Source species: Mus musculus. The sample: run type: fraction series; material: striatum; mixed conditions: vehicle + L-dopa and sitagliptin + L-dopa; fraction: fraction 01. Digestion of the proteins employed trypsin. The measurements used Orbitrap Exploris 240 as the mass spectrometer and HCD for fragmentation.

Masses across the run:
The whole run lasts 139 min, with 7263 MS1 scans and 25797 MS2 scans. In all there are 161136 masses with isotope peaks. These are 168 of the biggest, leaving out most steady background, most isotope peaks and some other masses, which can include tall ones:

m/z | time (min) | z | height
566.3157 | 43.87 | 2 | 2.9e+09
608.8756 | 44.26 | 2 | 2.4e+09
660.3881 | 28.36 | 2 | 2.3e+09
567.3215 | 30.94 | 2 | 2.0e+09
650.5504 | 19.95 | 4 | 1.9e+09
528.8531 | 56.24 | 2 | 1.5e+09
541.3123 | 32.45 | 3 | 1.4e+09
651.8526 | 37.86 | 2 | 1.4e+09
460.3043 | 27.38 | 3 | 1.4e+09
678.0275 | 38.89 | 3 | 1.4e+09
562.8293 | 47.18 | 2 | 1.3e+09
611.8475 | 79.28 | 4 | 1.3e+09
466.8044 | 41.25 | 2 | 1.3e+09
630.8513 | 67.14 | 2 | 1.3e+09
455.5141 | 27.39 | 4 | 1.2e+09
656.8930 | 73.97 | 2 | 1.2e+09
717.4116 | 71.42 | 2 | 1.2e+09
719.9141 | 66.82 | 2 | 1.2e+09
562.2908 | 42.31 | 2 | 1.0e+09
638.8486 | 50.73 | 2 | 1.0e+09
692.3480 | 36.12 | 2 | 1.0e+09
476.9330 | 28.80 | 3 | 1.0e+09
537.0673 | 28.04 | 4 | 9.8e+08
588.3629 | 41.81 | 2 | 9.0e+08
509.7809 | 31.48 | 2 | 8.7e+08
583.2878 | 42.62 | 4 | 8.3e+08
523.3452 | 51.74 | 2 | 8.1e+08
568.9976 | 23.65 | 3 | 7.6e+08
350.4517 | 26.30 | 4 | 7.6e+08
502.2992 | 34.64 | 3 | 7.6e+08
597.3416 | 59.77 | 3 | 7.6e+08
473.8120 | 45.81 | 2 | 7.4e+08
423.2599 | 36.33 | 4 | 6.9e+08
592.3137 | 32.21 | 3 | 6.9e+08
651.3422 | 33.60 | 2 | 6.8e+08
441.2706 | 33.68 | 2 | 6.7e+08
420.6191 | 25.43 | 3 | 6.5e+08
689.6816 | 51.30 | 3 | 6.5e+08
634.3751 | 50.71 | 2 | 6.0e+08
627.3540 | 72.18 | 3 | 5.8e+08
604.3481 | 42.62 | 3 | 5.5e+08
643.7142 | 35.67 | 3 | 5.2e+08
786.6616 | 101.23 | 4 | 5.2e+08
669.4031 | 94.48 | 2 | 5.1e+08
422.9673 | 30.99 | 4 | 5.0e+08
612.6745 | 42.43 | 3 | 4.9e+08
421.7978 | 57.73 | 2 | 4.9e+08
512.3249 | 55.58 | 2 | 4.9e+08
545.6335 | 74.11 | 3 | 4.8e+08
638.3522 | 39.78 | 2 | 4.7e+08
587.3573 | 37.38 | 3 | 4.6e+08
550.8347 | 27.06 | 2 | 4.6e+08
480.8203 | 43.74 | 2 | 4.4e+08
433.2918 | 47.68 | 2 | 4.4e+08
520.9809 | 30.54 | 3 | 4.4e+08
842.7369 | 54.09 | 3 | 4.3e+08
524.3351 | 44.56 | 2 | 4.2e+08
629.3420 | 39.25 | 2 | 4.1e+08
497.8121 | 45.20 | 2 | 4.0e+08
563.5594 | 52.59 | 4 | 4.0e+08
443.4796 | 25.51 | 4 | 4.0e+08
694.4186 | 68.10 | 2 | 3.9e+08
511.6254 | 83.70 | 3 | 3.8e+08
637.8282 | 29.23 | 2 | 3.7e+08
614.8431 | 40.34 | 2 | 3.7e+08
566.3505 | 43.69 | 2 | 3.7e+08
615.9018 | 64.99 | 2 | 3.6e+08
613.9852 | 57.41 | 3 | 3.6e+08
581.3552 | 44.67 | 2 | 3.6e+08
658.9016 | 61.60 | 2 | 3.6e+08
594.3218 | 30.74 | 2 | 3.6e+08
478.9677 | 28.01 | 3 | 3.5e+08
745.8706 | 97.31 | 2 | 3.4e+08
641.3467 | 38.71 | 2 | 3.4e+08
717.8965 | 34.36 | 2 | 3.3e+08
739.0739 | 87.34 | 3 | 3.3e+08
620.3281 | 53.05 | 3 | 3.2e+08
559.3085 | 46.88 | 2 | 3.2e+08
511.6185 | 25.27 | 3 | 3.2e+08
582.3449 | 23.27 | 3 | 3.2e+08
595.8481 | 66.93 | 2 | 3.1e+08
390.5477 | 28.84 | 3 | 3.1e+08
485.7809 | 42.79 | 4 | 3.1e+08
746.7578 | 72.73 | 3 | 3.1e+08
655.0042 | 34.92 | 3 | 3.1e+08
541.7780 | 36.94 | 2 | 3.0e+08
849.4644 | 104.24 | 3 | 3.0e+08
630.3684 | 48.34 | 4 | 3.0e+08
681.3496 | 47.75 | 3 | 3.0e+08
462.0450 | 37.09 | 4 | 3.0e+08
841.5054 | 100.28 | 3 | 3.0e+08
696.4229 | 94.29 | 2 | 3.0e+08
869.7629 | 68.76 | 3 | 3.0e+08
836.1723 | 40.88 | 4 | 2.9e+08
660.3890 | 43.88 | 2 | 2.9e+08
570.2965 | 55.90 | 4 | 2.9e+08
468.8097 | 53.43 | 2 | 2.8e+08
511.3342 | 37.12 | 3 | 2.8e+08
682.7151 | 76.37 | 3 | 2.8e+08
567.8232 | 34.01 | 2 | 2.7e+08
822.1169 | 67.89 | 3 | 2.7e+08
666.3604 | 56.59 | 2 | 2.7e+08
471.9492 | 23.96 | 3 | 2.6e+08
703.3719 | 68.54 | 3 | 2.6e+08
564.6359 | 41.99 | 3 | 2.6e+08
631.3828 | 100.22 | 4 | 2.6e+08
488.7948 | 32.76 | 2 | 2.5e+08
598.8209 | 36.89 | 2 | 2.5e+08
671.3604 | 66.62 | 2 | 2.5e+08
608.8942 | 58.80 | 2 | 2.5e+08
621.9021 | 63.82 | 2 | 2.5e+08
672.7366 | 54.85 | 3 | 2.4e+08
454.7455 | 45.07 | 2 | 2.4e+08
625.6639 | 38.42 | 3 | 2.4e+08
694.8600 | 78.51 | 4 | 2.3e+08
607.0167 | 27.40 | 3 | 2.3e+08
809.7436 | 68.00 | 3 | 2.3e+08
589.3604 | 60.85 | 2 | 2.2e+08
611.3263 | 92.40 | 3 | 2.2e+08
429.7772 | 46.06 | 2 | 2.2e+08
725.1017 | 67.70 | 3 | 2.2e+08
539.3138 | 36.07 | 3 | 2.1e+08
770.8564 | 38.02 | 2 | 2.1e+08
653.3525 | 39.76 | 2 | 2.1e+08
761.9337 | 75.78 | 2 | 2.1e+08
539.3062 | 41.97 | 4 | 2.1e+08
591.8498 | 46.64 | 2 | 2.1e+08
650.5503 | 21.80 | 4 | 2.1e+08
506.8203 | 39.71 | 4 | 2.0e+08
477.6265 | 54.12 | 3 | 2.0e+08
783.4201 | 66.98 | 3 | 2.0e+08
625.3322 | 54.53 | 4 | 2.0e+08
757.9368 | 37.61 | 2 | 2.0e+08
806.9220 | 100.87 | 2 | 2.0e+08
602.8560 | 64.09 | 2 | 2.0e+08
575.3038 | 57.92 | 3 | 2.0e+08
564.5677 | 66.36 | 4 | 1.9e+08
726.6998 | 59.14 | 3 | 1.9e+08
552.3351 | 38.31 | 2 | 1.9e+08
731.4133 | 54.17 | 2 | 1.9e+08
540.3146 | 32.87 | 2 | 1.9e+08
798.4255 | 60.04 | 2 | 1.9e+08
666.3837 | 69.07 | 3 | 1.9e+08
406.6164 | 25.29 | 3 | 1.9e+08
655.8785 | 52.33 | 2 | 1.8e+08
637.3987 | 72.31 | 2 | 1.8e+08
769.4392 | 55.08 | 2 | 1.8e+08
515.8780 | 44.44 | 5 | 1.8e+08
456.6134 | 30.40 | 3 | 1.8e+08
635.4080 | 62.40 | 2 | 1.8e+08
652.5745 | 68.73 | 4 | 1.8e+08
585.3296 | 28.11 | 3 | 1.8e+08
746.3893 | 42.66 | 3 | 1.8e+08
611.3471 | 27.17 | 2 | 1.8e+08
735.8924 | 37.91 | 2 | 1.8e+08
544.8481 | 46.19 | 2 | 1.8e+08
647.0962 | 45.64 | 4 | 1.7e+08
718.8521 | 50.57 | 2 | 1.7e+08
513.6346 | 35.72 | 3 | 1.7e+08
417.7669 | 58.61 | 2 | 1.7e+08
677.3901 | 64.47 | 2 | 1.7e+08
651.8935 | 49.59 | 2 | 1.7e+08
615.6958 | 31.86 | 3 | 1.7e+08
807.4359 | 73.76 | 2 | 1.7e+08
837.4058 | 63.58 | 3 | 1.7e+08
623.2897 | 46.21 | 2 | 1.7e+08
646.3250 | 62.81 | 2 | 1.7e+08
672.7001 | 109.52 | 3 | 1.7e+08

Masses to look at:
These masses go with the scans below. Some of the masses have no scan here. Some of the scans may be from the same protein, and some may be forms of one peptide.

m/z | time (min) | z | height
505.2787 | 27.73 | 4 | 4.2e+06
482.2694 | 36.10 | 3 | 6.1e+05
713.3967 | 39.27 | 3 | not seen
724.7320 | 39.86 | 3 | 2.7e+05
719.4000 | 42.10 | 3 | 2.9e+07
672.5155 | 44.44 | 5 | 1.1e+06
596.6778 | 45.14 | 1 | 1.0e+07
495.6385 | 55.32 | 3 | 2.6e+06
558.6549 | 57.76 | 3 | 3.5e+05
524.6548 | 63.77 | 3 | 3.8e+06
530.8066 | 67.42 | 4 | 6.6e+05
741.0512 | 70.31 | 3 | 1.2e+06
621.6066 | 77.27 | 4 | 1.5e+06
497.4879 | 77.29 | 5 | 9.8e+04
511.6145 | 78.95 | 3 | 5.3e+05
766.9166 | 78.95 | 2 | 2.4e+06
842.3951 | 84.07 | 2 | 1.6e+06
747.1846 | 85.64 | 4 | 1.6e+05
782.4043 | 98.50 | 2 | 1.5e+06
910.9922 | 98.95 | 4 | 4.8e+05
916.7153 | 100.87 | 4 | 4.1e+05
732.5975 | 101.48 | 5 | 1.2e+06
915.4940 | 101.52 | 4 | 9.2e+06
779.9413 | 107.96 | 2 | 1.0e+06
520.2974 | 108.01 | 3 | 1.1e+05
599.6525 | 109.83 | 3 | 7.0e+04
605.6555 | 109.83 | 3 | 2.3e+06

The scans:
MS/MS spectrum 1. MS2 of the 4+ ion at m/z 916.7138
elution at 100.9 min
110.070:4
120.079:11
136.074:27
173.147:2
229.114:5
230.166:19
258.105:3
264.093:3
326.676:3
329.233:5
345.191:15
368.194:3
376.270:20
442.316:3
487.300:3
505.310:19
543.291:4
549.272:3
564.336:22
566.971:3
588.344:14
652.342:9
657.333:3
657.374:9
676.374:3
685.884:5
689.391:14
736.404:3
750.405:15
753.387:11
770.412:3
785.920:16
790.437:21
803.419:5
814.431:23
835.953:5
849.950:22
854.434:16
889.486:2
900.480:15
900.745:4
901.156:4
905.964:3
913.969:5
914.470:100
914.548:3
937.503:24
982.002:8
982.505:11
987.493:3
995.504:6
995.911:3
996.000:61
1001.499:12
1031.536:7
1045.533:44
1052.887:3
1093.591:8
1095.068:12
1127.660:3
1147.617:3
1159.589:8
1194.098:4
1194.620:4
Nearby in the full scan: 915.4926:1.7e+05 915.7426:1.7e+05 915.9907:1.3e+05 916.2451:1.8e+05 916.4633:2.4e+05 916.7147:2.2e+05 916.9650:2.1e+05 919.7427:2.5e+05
Rank 1: (tmt)-DPTNIK(tmt)WGEAGAEYVVESTGVFTTM(ox)EK(tmt) via the M+1 peak
Assignment confidence: 99%
Protein: Glyceraldehyde-3-phosphate dehydrogenase (Gapdh, P16858)
Peak assignments: 914.470 = b13²⁺, 996.000 = b14²⁺, 1045.533 = b15²⁺, 136.074 = imm(Y), 937.503 = y6-CH4SO, 814.431 = b11²⁺, 849.950 = b12²⁺, 564.336 = b6²⁺, 790.437 = y5-CH4SO, 376.270 = y1, 505.310 = y2, 230.166 = tag ion, 854.434 = y5, 785.920 = b10²⁺, 345.191 = b1, 750.405 = b9²⁺, 689.391 = y4-CH4SO, 588.344 = y3-CH4SO, 1095.068 = b16²⁺, 1001.499 = y6, 753.387 = y4, 120.079 = imm(F), 652.342 = y3, 657.374 = b7²⁺, 1159.589 = b17²⁺, 1093.591 = y8-CH4SO, 685.884 = b8²⁺, 229.114 = internal-VE, 1194.098 = b18-H2O²⁺, 543.291 = b3, 258.105 = internal-GEA, 368.194 = y4-H2O²⁺, 987.493 = b14-NH3²⁺, 770.412 = b5, 905.964 = b13-NH3²⁺, 657.333 = b4, 487.300 = y2-H2O, 326.676 = y3²⁺, 1127.660 = b6

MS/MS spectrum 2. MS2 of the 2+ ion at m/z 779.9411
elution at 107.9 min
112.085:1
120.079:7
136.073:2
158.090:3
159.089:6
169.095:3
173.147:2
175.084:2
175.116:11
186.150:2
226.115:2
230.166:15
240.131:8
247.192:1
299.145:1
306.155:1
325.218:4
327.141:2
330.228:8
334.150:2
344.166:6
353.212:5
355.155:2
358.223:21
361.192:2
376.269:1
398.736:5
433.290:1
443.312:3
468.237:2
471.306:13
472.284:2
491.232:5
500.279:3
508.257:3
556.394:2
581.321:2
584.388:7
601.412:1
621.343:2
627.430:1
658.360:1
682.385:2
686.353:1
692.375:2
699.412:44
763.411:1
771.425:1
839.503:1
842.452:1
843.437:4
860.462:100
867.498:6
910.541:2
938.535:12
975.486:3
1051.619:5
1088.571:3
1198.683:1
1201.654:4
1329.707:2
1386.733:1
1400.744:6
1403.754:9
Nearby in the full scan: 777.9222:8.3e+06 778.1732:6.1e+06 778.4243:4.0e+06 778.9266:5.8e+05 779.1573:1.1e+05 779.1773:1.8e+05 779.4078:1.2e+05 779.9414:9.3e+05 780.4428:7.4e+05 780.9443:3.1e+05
Rank 1: (tmt)-QLLDPAAIFWR
Assignment confidence: 99%
Protein: Olfactory marker protein (Omp, Q64288)
Peak assignments: 860.462 = y7, 699.412 = b4, 358.223 = b1, 230.166 = tag ion, 471.306 = b2, 938.535 = b7, 175.116 = y1, 240.131 = internal-PAA, 330.228 = a1, 120.079 = imm(F), 584.388 = b3, 867.498 = b6, 159.089 = imm(W), 344.166 = y2-NH3, 491.232 = y3-NH3, 1051.619 = b8, 353.212 = internal-PAAI, 1201.654 = y10, 843.437 = y7-NH3, 1088.571 = y9, 500.279 = internal-PAAIF, 508.257 = y3, 975.486 = y8, 443.312 = a2, 169.095 = internal-PA, 158.090 = y1-NH3, 361.192 = y2, 621.343 = y4, 682.385 = b4-NH3, 334.150 = internal-FW, 355.155 = internal-DPAA, 910.541 = a7, 556.394 = a3, 692.375 = y5, 306.155 = internal-FW-CO, 771.425 = precursor-NH3²⁺, 763.411 = y6, 839.503 = a6, 1198.683 = b9, 686.353 = internal-PAAIFW, 112.085 = imm(R-NH3)

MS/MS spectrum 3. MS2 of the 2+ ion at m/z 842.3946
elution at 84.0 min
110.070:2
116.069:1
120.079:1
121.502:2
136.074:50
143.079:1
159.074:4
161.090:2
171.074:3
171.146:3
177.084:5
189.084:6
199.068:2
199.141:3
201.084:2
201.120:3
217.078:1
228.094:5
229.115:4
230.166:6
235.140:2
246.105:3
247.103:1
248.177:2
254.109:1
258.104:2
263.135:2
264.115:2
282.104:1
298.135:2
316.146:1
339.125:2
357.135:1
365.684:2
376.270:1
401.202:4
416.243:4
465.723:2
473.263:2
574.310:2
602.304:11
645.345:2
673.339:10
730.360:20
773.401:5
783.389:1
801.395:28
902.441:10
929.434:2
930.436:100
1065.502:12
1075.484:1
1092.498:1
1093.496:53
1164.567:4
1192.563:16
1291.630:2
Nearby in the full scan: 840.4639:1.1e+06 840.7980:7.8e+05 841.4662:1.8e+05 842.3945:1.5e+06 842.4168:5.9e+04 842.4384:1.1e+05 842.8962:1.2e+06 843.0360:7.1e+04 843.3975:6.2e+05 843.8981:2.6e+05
Rank 1: (tmt)-WGEAGAEYVVESTG
Assignment confidence: 99%
Protein: Glyceraldehyde-3-phosphate dehydrogenase (Gapdh, P16858)
Peak assignments: 930.436 = b7, 1093.496 = b8, 136.074 = imm(Y), 801.395 = b6, 730.360 = b5, 1192.563 = b9, 1065.502 = a8, 602.304 = b3, 902.441 = a7, 673.339 = b4, 230.166 = tag ion, 189.084 = internal-ST, 773.401 = a6, 177.084 = y2, 1164.567 = a9, 229.115 = internal-VE, 416.243 = b1, 159.074 = y2-H2O, 171.146 = internal-VV-CO, 199.141 = internal-VV, 171.074 = internal-ST-H2O, 246.105 = y3-H2O, 201.120 = internal-VE-CO, 161.090 = internal-ST-CO, 235.140 = internal-YV-CO, 1291.630 = b10, 199.068 = internal-ES-H2O, 201.084 = internal-EA, 298.135 = internal-VES-H2O, 473.263 = b2, 263.135 = internal-YV, 264.115 = y3, 574.310 = a3, 645.345 = a4, 258.104 = internal-GEA, 1075.484 = b8-H2O, 783.389 = b6-H2O, 316.146 = internal-VES, 217.078 = internal-ES

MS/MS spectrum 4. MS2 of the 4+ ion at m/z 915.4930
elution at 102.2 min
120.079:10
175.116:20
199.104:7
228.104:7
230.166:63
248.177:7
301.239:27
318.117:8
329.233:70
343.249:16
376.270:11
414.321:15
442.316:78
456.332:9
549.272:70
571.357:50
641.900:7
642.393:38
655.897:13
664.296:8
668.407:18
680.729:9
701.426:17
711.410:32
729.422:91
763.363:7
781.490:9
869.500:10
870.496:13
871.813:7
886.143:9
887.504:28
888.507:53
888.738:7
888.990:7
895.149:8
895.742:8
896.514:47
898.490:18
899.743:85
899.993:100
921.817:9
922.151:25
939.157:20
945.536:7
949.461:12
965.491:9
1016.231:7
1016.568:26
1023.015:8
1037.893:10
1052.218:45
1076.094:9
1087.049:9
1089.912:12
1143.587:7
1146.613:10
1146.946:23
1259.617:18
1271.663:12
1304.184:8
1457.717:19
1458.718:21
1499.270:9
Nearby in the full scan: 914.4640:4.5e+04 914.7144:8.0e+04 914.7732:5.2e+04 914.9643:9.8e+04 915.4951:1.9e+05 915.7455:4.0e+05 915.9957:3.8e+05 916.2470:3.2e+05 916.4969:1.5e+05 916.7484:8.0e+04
Rank 1: (tmt)-VIPELN(deam)GK(tmt)LTGM(ox)AFRVPTPNVSVVDLTC(cam)R
Assignment confidence: 90%
Protein: Glyceraldehyde-3-phosphate dehydrogenase (Gapdh, P16858)
Peak assignments: 442.316 = b2, 549.272 = y4, 329.233 = b1, 230.166 = tag ion, 896.514 = b6, 301.239 = a1, 922.151 = y23³⁺ isotope, 1458.718 = y13 isotope, 175.116 = y1, 1457.717 = y13, 1259.617 = y11, 668.407 = b4, 414.321 = a2, 655.897 = b8²⁺, 949.461 = y8, 120.079 = imm(F), 921.817 = y23³⁺, 781.490 = b5, 318.117 = y2-NH3, 664.296 = y5, 763.363 = y6

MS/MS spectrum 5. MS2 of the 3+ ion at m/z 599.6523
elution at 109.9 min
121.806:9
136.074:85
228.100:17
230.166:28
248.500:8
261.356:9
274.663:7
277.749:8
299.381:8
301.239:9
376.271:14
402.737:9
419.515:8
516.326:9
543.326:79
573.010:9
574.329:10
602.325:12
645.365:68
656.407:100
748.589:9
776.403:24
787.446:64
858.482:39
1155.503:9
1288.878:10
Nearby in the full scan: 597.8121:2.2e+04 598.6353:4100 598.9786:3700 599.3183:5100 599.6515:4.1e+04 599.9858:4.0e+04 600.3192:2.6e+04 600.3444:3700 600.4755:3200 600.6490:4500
Rank 1: (tmt)-VVDLMAYMAS(-h2o)K(tmt)E
Assignment confidence: 70%
Other candidates: (tmt)-VVDLMAYMASK(tmt)E(-h2o), 20%
Protein: Glyceraldehyde-3-phosphate dehydrogenase (Gapdh, P16858)
Peak assignments (best match): 656.407 = b4, 136.074 = imm(Y), 543.326 = b3, 645.365 = y4, 787.446 = b5, 858.482 = b6, 230.166 = tag ion, 776.403 = y5, 574.329 = y3, 301.239 = a1

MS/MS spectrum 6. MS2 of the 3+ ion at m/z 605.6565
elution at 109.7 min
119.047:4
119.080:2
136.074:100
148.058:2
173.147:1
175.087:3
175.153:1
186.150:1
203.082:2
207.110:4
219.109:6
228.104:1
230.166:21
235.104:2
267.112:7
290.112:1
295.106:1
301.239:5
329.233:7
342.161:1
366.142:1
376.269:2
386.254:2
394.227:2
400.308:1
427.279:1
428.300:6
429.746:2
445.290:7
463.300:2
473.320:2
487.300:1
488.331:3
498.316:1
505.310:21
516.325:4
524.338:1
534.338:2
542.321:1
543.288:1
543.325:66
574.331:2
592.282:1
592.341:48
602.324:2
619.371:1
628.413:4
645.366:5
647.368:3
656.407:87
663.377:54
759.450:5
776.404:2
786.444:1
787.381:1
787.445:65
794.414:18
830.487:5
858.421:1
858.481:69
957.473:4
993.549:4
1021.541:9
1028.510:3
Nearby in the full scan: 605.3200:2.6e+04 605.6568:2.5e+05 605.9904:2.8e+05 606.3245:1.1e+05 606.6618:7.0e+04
Rank 1: (tmt)-VVDLMAYMASK(tmt)E
Assignment confidence: 99%
Protein: Glyceraldehyde-3-phosphate dehydrogenase (Gapdh, P16858)
Peak assignments: 136.074 = imm(Y), 656.407 = b4, 858.481 = b6, 543.325 = b3, 787.445 = b5, 663.377 = y4, 592.341 = y3, 505.310 = y2, 230.166 = tag ion, 794.414 = y5, 1021.541 = b7, 329.233 = b1, 445.290 = internal-SK(tmt), 267.112 = internal-YM-CO, 428.300 = b2, 645.366 = y4-H2O, 830.487 = a6, 759.450 = a5, 301.239 = a1, 957.473 = y6, 628.413 = a4, 516.325 = internal-ASK(tmt), 993.549 = a7, 207.110 = internal-AY-CO, 175.087 = internal-MA-CO, 647.368 = internal-MASK(tmt), 1028.510 = y7, 148.058 = y1, 574.331 = y3-H2O, 203.082 = internal-MA, 235.104 = internal-AY, 776.404 = y5-H2O, 295.106 = internal-YM, 427.279 = internal-SK(tmt)-H2O, 487.300 = y2-H2O, 498.316 = internal-ASK(tmt)-H2O, 366.142 = internal-MAY, 400.308 = a2, 290.112 = internal-MAS

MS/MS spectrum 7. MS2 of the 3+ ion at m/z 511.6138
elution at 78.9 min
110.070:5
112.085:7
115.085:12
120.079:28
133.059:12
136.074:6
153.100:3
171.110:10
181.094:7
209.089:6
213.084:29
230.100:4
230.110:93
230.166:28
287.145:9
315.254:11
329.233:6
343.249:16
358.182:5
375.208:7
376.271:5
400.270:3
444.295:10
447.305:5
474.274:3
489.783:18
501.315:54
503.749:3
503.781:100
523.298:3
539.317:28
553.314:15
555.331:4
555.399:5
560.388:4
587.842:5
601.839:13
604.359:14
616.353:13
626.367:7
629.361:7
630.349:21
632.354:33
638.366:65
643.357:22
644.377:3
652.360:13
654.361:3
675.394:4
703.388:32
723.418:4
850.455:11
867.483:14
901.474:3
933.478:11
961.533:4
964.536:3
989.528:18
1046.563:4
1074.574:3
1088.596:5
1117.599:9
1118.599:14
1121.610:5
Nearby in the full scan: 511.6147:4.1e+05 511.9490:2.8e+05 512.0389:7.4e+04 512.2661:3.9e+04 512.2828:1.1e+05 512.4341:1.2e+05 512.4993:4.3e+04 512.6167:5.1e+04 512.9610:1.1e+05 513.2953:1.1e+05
Rank 1: (tmt)-LTGMAFRVPTPN
Assignment confidence: 99%
Protein: Glyceraldehyde-3-phosphate dehydrogenase (Gapdh, P16858) (or a close relative)
Peak assignments: 503.781 = b7²⁺, 230.110 = y2, 501.315 = b3, 632.354 = b4, 703.388 = b5, 213.084 = y2-NH3, 120.079 = imm(F), 230.166 = tag ion, 643.357 = b10-H2O²⁺, 989.528 = b7-NH3, 343.249 = b1, 553.314 = b8²⁺, 604.359 = a4, 652.360 = b10²⁺, 601.839 = b9²⁺, 133.059 = y1, 850.455 = b6, 315.254 = a1, 444.295 = b2, 112.085 = imm(R-NH3), 375.208 = internal-AFR, 1088.596 = b8-NH3, 675.394 = a5, 901.474 = y8, 474.274 = internal-AFRV

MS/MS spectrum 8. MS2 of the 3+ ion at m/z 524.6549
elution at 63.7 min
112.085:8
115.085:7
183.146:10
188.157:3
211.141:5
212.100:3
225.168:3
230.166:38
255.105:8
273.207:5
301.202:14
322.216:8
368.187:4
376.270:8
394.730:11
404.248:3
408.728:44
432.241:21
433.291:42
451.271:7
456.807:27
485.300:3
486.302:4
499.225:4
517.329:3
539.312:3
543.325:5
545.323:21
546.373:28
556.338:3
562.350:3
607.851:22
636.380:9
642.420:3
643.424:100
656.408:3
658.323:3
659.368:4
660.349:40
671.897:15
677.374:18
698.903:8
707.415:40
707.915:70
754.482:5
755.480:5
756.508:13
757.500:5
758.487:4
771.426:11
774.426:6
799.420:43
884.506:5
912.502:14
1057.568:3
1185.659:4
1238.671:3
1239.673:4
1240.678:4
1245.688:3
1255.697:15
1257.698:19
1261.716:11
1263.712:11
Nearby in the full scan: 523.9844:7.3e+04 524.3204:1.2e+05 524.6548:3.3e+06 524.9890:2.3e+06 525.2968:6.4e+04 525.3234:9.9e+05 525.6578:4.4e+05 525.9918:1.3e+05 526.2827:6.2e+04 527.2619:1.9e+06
Rank 1: (tmt)-AMLDRIPLGK(tmt)
Assignment confidence: 99%
Protein: L-xylulose reductase (Dcxr, Q91X52)
Peak assignments: 643.424 = y4, 408.728 = b5²⁺, 799.420 = b5-NH3, 433.291 = y2, 660.349 = b4, 230.166 = tag ion, 546.373 = y3, 456.807 = y6²⁺, 545.323 = b3, 432.241 = b2, 301.202 = b1, 912.502 = b6-NH3, 756.508 = y5, 183.146 = internal-IP-CO, 636.380 = y9²⁺, 376.270 = y1, 112.085 = imm(R-NH3), 322.216 = y4²⁺, 273.207 = a1, 211.141 = internal-IP, 404.248 = a2, 517.329 = a3, 562.350 = y8-NH3²⁺

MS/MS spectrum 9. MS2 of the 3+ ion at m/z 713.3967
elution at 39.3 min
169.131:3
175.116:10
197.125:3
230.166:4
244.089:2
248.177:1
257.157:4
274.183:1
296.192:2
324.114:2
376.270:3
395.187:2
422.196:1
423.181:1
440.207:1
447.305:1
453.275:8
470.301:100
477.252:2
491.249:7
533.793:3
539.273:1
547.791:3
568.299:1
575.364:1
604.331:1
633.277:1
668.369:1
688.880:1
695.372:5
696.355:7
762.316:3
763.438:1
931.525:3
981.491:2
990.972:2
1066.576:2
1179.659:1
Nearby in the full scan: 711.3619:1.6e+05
Rank 1: (tmt)-D(-h2o)GRGAAQNIIPASTGAAK(tmt)
Assignment confidence: 35%
Protein: Glyceraldehyde-3-phosphate dehydrogenase (Gapdh, P16858), if the peptide is right
Peak assignments: 491.249 = b8²⁺, 230.166 = tag ion, 931.525 = y8, 376.270 = y1, 547.791 = b9²⁺, 981.491 = b8, 763.438 = y6, 447.305 = y2, 575.364 = y4, 539.273 = b9-NH3²⁺, 604.331 = b10²⁺

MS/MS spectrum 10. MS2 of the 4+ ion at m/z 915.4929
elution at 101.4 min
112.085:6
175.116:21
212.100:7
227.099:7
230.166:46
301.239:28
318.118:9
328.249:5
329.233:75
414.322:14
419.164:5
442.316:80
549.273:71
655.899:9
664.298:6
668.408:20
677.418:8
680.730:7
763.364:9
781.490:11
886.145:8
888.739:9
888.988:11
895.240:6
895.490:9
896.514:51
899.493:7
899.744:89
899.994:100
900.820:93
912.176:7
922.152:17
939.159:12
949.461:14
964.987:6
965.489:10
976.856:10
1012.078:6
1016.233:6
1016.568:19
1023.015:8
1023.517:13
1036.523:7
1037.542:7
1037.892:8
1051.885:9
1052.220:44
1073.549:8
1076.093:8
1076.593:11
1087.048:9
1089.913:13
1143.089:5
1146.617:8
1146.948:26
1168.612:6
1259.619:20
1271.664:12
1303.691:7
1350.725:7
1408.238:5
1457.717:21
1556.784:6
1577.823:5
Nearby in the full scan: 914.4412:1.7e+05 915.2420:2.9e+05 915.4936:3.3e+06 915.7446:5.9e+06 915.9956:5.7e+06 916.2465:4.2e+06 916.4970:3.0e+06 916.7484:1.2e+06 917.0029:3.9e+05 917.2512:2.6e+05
Same precursor as scan 4. Shared peaks include that scan's b8²⁺, y1, y4, y5, y6, y8, y11 and y13.
Rank 1: (tmt)-VIPELN(deam)GK(tmt)LTGM(ox)AFRVPTPNVSVVDLTC(cam)R
Assignment confidence: 99%
Protein: Glyceraldehyde-3-phosphate dehydrogenase (Gapdh, P16858)
Peak assignments: 442.316 = b2, 329.233 = b1, 549.273 = y4, 896.514 = b6, 230.166 = tag ion, 301.239 = a1, 1457.717 = y13, 175.116 = y1, 1259.619 = y11, 668.408 = b4, 949.461 = y8, 414.322 = a2, 781.490 = b5, 318.118 = y2-NH3, 655.899 = b8²⁺, 763.364 = y6, 899.493 = precursor-CH4SO⁴⁺, 664.298 = y5, 1556.784 = y14, 112.085 = imm(R-NH3), 419.164 = y3-NH3

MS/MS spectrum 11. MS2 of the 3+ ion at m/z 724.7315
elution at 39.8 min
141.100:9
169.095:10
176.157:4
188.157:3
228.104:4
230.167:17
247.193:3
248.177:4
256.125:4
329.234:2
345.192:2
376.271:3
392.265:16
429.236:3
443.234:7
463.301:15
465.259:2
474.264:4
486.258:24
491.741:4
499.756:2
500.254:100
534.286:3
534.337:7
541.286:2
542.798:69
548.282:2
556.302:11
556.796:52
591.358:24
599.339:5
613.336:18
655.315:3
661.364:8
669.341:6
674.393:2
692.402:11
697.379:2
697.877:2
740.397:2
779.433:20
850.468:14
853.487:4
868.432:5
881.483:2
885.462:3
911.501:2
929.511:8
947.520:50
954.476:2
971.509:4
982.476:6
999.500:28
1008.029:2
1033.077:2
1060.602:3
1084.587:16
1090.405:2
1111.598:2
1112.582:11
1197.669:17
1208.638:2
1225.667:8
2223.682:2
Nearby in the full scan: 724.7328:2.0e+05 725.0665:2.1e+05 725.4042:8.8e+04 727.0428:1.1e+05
Rank 1: unknown

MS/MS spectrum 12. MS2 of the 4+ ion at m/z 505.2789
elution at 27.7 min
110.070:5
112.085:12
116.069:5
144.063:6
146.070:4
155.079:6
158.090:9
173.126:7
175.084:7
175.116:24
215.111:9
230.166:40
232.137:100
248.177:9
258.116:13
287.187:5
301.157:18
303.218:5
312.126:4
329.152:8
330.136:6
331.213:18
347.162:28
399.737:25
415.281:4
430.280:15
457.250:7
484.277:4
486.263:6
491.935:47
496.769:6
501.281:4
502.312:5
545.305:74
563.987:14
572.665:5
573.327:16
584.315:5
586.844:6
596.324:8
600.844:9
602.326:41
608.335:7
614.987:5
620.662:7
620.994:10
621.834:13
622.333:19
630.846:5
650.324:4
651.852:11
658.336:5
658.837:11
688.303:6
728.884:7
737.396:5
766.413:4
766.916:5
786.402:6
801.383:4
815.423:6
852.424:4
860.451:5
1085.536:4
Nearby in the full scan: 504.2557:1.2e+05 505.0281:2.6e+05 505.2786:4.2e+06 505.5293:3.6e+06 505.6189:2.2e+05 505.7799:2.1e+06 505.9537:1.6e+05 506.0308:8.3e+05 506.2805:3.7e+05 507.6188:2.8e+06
Rank 1: (tmt)-TVDGPSGK(tmt)LW(ox)RDGR
Assignment confidence: 75%
Protein: Glyceraldehyde-3-phosphate dehydrogenase (Gapdh, P16858), if the peptide is right
Peak assignments: 232.137 = y2, 545.305 = b3, 491.935 = y11³⁺, 602.326 = b4, 230.166 = tag ion, 347.162 = y3, 175.116 = y1, 331.213 = b1, 430.280 = b2, 112.085 = imm(R-NH3), 651.852 = y9-NH3²⁺, 158.090 = y1-NH3, 600.844 = b8²⁺, 215.111 = y2-NH3, 329.152 = y3-H2O, 596.324 = b12³⁺, 728.884 = y11-NH3²⁺, 608.335 = y8-NH3²⁺, 330.136 = y3-NH3, 786.402 = y12-NH3²⁺, 155.079 = internal-GP, 688.303 = y5-NH3, 584.315 = b4-H2O, 303.218 = a1, 502.312 = internal-SGK(tmt), 737.396 = y11²⁺, 801.383 = y6-NH3, 415.281 = internal-GK(tmt)

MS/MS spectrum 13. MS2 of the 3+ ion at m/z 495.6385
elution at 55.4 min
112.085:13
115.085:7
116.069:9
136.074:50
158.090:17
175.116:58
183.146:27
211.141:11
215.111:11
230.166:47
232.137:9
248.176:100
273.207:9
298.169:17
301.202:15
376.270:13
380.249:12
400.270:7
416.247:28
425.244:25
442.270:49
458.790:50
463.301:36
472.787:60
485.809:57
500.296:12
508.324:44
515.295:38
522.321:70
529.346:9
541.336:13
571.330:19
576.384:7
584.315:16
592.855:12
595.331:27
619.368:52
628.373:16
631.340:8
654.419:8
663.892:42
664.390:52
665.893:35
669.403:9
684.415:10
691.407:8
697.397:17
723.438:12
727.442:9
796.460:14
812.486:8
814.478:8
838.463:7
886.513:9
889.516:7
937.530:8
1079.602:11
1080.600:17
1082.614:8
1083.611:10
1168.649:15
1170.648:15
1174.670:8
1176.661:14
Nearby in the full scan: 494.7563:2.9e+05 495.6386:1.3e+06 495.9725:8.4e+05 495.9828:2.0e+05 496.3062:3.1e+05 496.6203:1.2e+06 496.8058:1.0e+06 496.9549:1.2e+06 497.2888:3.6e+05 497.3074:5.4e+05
Rank 1: RALVTGAGK(tmt)GIGR
Assignment confidence: 45%
Other candidates: RALTVGAGK(tmt)GIGR, 35%
Protein: L-xylulose reductase (Dcxr, Q91X52) (or a close relative), if the peptide is right
Peak assignments (best match): 472.787 = y8²⁺, 175.116 = y1, 230.166 = tag ion, 158.090 = y1-NH3, 112.085 = imm(R-NH3), 541.336 = b5, 380.249 = y5²⁺, 215.111 = y2-NH3, 232.137 = y2

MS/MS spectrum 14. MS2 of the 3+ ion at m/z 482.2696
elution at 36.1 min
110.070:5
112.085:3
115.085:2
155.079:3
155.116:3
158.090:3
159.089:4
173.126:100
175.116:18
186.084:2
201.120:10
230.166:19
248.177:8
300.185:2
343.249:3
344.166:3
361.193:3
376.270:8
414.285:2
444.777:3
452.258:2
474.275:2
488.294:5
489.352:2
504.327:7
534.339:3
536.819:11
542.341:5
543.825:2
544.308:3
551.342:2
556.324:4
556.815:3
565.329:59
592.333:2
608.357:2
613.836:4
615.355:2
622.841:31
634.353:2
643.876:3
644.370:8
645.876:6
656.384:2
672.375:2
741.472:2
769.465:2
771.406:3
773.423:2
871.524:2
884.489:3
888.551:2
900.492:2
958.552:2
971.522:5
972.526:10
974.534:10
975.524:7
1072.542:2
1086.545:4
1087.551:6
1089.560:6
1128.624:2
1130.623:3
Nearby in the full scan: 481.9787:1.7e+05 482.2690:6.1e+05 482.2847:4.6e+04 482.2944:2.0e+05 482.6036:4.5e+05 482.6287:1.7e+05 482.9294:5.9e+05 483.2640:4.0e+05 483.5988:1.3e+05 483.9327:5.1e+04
Rank 1: TVDGPSGK(tmt)LWR
Assignment confidence: 99%
Protein: Glyceraldehyde-3-phosphate dehydrogenase (Gapdh, P16858)
Peak assignments: 173.126 = a2, 565.329 = y8²⁺, 622.841 = y9²⁺, 230.166 = tag ion, 175.116 = y1, 536.819 = y7²⁺, 201.120 = b2, 971.522 = b8, 488.294 = y6²⁺, 159.089 = imm(W), 613.836 = y9-H2O²⁺, 556.324 = y8-H2O²⁺, 444.777 = y5²⁺, 158.090 = y1-NH3, 112.085 = imm(R-NH3), 556.815 = y8-NH3²⁺, 361.193 = y2, 344.166 = y2-NH3, 155.079 = internal-GP, 958.552 = y6-NH3, 871.524 = y5-NH3, 888.551 = y5, 474.275 = y3, 672.375 = y10²⁺

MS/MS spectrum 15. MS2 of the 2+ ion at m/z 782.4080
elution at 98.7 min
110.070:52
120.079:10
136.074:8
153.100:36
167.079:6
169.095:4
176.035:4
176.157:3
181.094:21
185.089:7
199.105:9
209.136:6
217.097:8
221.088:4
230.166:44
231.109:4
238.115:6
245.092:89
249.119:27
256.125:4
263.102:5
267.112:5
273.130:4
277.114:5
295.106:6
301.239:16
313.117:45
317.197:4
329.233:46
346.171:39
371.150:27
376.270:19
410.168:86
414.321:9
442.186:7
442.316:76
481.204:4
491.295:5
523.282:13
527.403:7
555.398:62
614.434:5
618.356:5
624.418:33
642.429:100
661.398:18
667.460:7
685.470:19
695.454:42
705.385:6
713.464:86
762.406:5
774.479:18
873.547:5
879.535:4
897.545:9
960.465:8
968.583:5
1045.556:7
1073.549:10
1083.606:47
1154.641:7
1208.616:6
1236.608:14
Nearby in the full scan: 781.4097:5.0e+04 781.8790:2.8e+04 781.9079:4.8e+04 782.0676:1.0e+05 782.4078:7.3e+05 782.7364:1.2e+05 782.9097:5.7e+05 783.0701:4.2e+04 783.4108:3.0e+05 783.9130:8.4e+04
Rank 1: (tmt)-VIISAPSADAPM(ox)F
Assignment confidence: 99%
Protein: Glyceraldehyde-3-phosphate dehydrogenase (Gapdh, P16858)
Peak assignments: 642.429 = b4, 245.092 = internal-PM(ox), 713.464 = b5, 410.168 = y3, 442.316 = b2, 555.398 = b3, 1083.606 = b9, 329.233 = b1, 313.117 = y2, 230.166 = tag ion, 695.454 = b5-H2O, 346.171 = y3-CH4SO, 624.418 = b4-H2O, 249.119 = y2-CH4SO, 371.150 = internal-PSAD, 685.470 = a5, 301.239 = a1, 120.079 = imm(F), 897.545 = b7, 414.321 = a2, 217.097 = internal-PM(ox)-CO, 1154.641 = b10, 527.403 = a3, 185.089 = internal-PS, 442.186 = internal-PSADA, 238.115 = internal-SAP-H2O, 295.106 = y2-H2O, 167.079 = internal-PS-H2O, 614.434 = a4, 968.583 = b8, 481.204 = y4, 256.125 = internal-SAP, 169.095 = internal-AP, 879.535 = b7-H2O

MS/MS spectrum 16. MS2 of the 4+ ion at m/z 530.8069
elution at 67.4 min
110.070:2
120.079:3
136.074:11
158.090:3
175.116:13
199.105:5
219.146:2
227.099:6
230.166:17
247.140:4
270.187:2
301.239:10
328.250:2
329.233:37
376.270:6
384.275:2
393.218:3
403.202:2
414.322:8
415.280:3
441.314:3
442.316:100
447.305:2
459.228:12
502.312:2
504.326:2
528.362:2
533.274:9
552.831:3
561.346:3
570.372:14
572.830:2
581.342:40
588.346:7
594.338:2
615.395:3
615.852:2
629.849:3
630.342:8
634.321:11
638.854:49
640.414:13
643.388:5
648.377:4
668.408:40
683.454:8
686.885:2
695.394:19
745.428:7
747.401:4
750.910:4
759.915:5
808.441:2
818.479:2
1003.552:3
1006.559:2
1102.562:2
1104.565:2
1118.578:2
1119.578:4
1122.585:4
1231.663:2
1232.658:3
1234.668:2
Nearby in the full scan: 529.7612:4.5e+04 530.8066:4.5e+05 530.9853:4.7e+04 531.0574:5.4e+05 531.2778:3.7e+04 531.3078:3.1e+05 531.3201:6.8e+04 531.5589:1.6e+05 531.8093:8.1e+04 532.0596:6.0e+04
Compared with scan 10, the neutral mass is about 1538.74 Da lighter. The peaks in common include that scan's b1, b2, b4 and y1.
Rank 1: (tmt)-VIPELNGK(tmt)LTGM(ox)AFR
Assignment confidence: 90%
Protein: Glyceraldehyde-3-phosphate dehydrogenase (Gapdh, P16858)
Peak assignments: 442.316 = b2, 668.408 = b4, 329.233 = b1, 230.166 = tag ion, 640.414 = a4, 175.116 = y1, 634.321 = y6-CH4SO, 301.239 = a1, 533.274 = y5-CH4SO, 414.322 = a2, 747.401 = y7-CH4SO, 393.218 = y3, 120.079 = imm(F), 158.090 = y1-NH3, 528.362 = internal-GK(tmt)L

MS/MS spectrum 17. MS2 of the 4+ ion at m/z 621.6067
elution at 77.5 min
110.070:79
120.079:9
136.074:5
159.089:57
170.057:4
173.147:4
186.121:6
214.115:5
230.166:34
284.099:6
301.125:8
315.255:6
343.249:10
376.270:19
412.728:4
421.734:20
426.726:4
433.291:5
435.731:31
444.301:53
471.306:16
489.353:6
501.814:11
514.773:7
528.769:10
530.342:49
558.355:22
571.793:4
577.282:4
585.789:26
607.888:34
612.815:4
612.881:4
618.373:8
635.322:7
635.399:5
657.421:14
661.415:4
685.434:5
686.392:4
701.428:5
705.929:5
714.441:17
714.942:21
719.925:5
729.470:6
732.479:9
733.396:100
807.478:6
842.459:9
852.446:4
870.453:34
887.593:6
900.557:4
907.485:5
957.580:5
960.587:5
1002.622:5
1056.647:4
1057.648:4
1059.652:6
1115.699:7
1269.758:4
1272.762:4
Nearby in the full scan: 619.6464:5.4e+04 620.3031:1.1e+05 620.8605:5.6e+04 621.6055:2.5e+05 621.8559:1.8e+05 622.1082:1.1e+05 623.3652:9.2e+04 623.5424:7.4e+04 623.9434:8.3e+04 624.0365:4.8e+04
Rank 1: (tmt)-LQFDHWNVVLDK(tmt)PGK(tmt)
Assignment confidence: 99%
Protein: Olfactory marker protein (Omp, Q64288)
Peak assignments: 733.396 = b4, 110.070 = imm(H), 159.089 = imm(W), 444.301 = y4²⁺, 530.342 = y3, 870.453 = b5, 607.888 = y7²⁺, 230.166 = tag ion, 435.731 = b5²⁺, 585.789 = b7²⁺, 558.355 = y6²⁺, 714.942 = y9²⁺ isotope, 376.270 = y1, 714.441 = y9²⁺, 471.306 = b2, 657.421 = y8²⁺, 501.814 = y5²⁺, 343.249 = b1, 528.769 = b6²⁺, 120.079 = imm(F), 842.459 = a5, 618.373 = b3, 301.125 = internal-WN, 635.322 = b8²⁺, 1115.699 = y6, 315.255 = a1, 186.121 = internal-NV-CO, 887.593 = y4, 807.478 = y10²⁺, 1002.622 = y5, 433.291 = y2, 214.115 = internal-NV, 705.929 = y9-NH3²⁺, 685.434 = internal-VLDK(tmt), 852.446 = b5-H2O, 426.726 = b5-H2O²⁺

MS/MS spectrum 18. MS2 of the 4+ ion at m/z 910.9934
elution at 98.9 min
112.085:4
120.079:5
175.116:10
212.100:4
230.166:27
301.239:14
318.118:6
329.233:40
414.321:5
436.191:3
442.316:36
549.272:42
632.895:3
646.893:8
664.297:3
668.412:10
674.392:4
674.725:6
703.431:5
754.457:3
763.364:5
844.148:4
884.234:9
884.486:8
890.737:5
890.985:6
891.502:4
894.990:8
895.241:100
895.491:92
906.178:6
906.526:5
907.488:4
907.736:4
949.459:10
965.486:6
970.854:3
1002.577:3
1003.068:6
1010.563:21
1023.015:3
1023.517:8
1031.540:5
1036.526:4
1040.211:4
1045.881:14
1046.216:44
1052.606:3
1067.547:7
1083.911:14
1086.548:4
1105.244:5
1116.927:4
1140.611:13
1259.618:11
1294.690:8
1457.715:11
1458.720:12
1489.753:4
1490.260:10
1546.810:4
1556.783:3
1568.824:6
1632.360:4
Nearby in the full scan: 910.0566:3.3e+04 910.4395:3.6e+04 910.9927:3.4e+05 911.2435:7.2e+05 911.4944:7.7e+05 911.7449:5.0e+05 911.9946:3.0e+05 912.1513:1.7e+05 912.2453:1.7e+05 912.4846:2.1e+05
Relative to scan 10, the neutral mass is about 18.00 Da lighter. Shared peaks include that scan's y1, y4, y5, y6, y8, y11, y13 and y14. Moved by the same mass, divided by the ion's charge: scan 10's b8²⁺ to 646.893.
Rank 1: (tmt)-VIPELN(-nh3)GK(tmt)LTGM(ox)AFRVPTPNVSVVDLTC(cam)R
Assignment confidence: 70%
Protein: Glyceraldehyde-3-phosphate dehydrogenase (Gapdh, P16858), if the peptide is right
Peak assignments: 549.272 = y4, 329.233 = b1, 442.316 = b2, 230.166 = tag ion, 301.239 = a1, 1458.720 = y13 isotope, 1457.715 = y13, 1259.618 = y11, 668.412 = b4, 175.116 = y1, 949.459 = y8, 646.893 = b8²⁺, 894.990 = precursor-CH4SO⁴⁺, 318.118 = y2-NH3, 763.364 = y6, 414.321 = a2, 703.431 = b9²⁺, 120.079 = imm(F), 112.085 = imm(R-NH3), 891.502 = b13²⁺, 1556.783 = y14, 664.297 = y5, 436.191 = y3

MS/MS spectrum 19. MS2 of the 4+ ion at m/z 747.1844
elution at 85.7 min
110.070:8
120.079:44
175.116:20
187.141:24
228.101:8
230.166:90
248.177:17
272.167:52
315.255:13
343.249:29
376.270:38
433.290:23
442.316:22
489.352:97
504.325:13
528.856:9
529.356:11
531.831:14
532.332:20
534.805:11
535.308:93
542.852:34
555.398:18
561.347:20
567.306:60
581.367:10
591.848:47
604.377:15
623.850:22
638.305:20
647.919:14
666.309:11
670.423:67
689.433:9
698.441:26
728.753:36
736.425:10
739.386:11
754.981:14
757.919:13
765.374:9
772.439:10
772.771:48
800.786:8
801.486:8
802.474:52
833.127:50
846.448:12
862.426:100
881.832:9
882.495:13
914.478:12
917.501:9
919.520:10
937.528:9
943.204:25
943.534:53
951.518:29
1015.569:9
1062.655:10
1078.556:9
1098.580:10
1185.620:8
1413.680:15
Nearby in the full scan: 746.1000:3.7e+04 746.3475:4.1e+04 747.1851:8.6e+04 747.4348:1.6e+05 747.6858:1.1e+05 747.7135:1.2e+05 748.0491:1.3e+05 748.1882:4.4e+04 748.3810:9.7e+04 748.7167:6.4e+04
Rank 1: (tmt)-LVIN(deam)GK(tmt)PITIFQERDPTN(deam)IK(tmt)
Assignment confidence: 99%
Protein: Glyceraldehyde-3-phosphate dehydrogenase (Gapdh, P16858)
Peak assignments: 489.352 = y2, 230.166 = tag ion, 670.423 = b4, 802.474 = y5, 833.127 = b18³⁺, 772.771 = y16³⁺, 120.079 = imm(F), 376.270 = y1, 728.753 = b15³⁺, 542.852 = b6²⁺, 951.518 = y14²⁺, 343.249 = b1, 698.441 = b9²⁺, 442.316 = b2, 555.398 = b3, 604.377 = y3, 754.981 = b10²⁺, 647.919 = b8²⁺, 315.255 = a1, 846.448 = y12²⁺, 739.386 = y10²⁺, 917.501 = y6, 881.832 = y19³⁺, 689.433 = b9-H2O²⁺, 1185.620 = y8-NH3

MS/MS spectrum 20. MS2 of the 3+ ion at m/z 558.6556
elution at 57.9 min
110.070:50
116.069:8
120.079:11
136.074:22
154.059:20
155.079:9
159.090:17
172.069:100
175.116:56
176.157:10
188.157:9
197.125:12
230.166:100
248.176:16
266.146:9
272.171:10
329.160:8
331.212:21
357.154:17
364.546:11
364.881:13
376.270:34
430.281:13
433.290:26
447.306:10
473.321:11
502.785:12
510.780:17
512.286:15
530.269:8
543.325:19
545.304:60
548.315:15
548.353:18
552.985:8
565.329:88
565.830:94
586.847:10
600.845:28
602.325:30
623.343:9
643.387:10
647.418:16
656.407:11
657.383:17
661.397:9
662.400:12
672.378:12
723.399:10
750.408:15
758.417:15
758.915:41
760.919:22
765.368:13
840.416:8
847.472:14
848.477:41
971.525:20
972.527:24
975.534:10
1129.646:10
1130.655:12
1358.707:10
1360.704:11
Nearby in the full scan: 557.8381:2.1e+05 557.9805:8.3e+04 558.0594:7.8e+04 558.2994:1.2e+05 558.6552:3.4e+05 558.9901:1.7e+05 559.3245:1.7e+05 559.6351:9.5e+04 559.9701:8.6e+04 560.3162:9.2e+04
Relative to scan 14, the neutral mass is about 229.16 Da heavier. The peaks in common include that scan's y1, y8²⁺ and y10²⁺. Moved by the same mass: scan 14's b2 to 430.281.
Rank 1: (tmt)-TVDGPSGK(tmt)LWR
Assignment confidence: 99%
Protein: Glyceraldehyde-3-phosphate dehydrogenase (Gapdh, P16858)
Peak assignments: 230.166 = tag ion, 565.830 = y8²⁺ isotope, 565.329 = y8²⁺, 545.304 = b3, 175.116 = y1, 602.325 = b4, 600.845 = b8²⁺, 331.212 = b1, 159.090 = imm(W), 657.383 = b9²⁺, 430.281 = b2, 672.378 = y10²⁺, 1130.655 = y8 isotope, 1129.646 = y8

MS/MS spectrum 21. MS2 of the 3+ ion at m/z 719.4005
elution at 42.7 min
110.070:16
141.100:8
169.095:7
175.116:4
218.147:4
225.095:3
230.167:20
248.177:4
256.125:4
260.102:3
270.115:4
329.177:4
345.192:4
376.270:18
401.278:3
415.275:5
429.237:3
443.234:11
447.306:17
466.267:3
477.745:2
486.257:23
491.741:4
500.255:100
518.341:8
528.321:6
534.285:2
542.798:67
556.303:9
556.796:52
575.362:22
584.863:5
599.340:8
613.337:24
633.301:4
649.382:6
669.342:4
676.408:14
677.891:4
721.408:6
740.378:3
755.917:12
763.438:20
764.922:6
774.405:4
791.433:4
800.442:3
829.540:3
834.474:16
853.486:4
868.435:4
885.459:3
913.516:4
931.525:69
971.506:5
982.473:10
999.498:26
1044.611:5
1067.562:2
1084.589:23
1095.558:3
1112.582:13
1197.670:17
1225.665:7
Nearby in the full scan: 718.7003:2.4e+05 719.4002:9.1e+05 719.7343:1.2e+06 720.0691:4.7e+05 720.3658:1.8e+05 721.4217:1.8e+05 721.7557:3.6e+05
Rank 1: (tmt)-DGRGAAQNIIPASTGAAK(tmt)
Assignment confidence: 99%
Protein: Glyceraldehyde-3-phosphate dehydrogenase (Gapdh, P16858)
Peak assignments: 500.255 = b8²⁺, 931.525 = y8, 556.796 = b9²⁺, 999.498 = b8, 613.337 = b10²⁺, 1084.589 = a9, 575.362 = y4, 230.167 = tag ion, 763.438 = y6, 376.270 = y1, 1197.670 = a10, 447.306 = y2, 834.474 = y7, 676.408 = y5, 1112.582 = b9, 443.234 = b7²⁺, 982.473 = b8-NH3, 518.341 = y3, 141.100 = internal-PA-CO, 169.095 = internal-PA, 1225.665 = b10, 971.506 = a8, 1044.611 = y9, 669.342 = b5-NH3, 491.741 = b8-NH3²⁺, 345.192 = b1, 868.435 = b7-NH3, 913.516 = y8-H2O, 256.125 = internal-PAS, 1095.558 = b9-NH3, 885.459 = b7, 740.378 = b6-NH3, 466.267 = y8²⁺

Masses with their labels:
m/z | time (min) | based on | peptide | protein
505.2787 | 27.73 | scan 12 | (tmt)-TVDGPSGK(tmt)LW(ox)RDGR (uncertain) | Gapdh, if the peptide is right
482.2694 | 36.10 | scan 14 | TVDGPSGK(tmt)LWR | Gapdh
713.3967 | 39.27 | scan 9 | (tmt)-D(-h2o)GRGAAQNIIPASTGAAK(tmt) (only a guess) | Gapdh, if the peptide is right
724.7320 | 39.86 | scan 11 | unlabelled | -
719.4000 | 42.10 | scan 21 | (tmt)-DGRGAAQNIIPASTGAAK(tmt) | Gapdh
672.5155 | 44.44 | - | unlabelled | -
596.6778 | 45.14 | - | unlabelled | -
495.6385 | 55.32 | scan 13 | RALVTGAGK(tmt)GIGR (only a guess) | Dcxr (or a close relative), if the peptide is right
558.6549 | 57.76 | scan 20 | (tmt)-TVDGPSGK(tmt)LWR | Gapdh
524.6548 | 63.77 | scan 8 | (tmt)-AMLDRIPLGK(tmt) | Dcxr
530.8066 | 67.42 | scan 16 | (tmt)-VIPELNGK(tmt)LTGM(ox)AFR | Gapdh
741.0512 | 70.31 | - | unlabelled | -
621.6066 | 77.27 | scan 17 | (tmt)-LQFDHWNVVLDK(tmt)PGK(tmt) | Omp
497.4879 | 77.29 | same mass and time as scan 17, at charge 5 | (tmt)-LQFDHWNVVLDK(tmt)PGK(tmt) | Omp
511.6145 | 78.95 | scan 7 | (tmt)-LTGMAFRVPTPN | Gapdh (or a close relative)
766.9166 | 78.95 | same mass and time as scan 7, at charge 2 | (tmt)-LTGMAFRVPTPN | Gapdh (or a close relative)
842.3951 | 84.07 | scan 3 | (tmt)-WGEAGAEYVVESTG | Gapdh
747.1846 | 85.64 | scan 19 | (tmt)-LVIN(deam)GK(tmt)PITIFQERDPTN(deam)IK(tmt) | Gapdh
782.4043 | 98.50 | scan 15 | (tmt)-VIISAPSADAPM(ox)F | Gapdh
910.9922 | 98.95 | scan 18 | (tmt)-VIPELN(-nh3)GK(tmt)LTGM(ox)AFRVPTPNVSVVDLTC(cam)R (uncertain) | Gapdh, if the peptide is right
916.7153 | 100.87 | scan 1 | (tmt)-DPTNIK(tmt)WGEAGAEYVVESTGVFTTM(ox)EK(tmt) via the M+1 peak | Gapdh
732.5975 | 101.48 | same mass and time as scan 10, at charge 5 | (tmt)-VIPELN(deam)GK(tmt)LTGM(ox)AFRVPTPNVSVVDLTC(cam)R | Gapdh
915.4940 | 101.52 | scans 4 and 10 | (tmt)-VIPELN(deam)GK(tmt)LTGM(ox)AFRVPTPNVSVVDLTC(cam)R | Gapdh
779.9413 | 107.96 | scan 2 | (tmt)-QLLDPAAIFWR | Omp
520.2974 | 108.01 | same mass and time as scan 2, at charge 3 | (tmt)-QLLDPAAIFWR | Omp
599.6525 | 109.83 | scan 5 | (tmt)-VVDLMAYMAS(-h2o)K(tmt)E (site uncertain) | Gapdh
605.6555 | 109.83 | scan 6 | (tmt)-VVDLMAYMASK(tmt)E | Gapdh

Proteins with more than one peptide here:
- Scans 1, 3, 4, 5, 6, 7, 10, 14, 15, 16, 19, 20 and 21: 10 peptides of Glyceraldehyde-3-phosphate dehydrogenase (Gapdh, P16858). These scans cover residues 65-105, 117-129, 185-213, 218-246 and 322-333 of its 333 residues. 1 of the peptides could also come from a close relative. Scans 9, 12 and 18 may belong here too.
- Scans 2 and 17: 2 peptides of Olfactory marker protein (Omp, Q64288). These scans cover residues 63-77 and 98-108 of its 163 residues.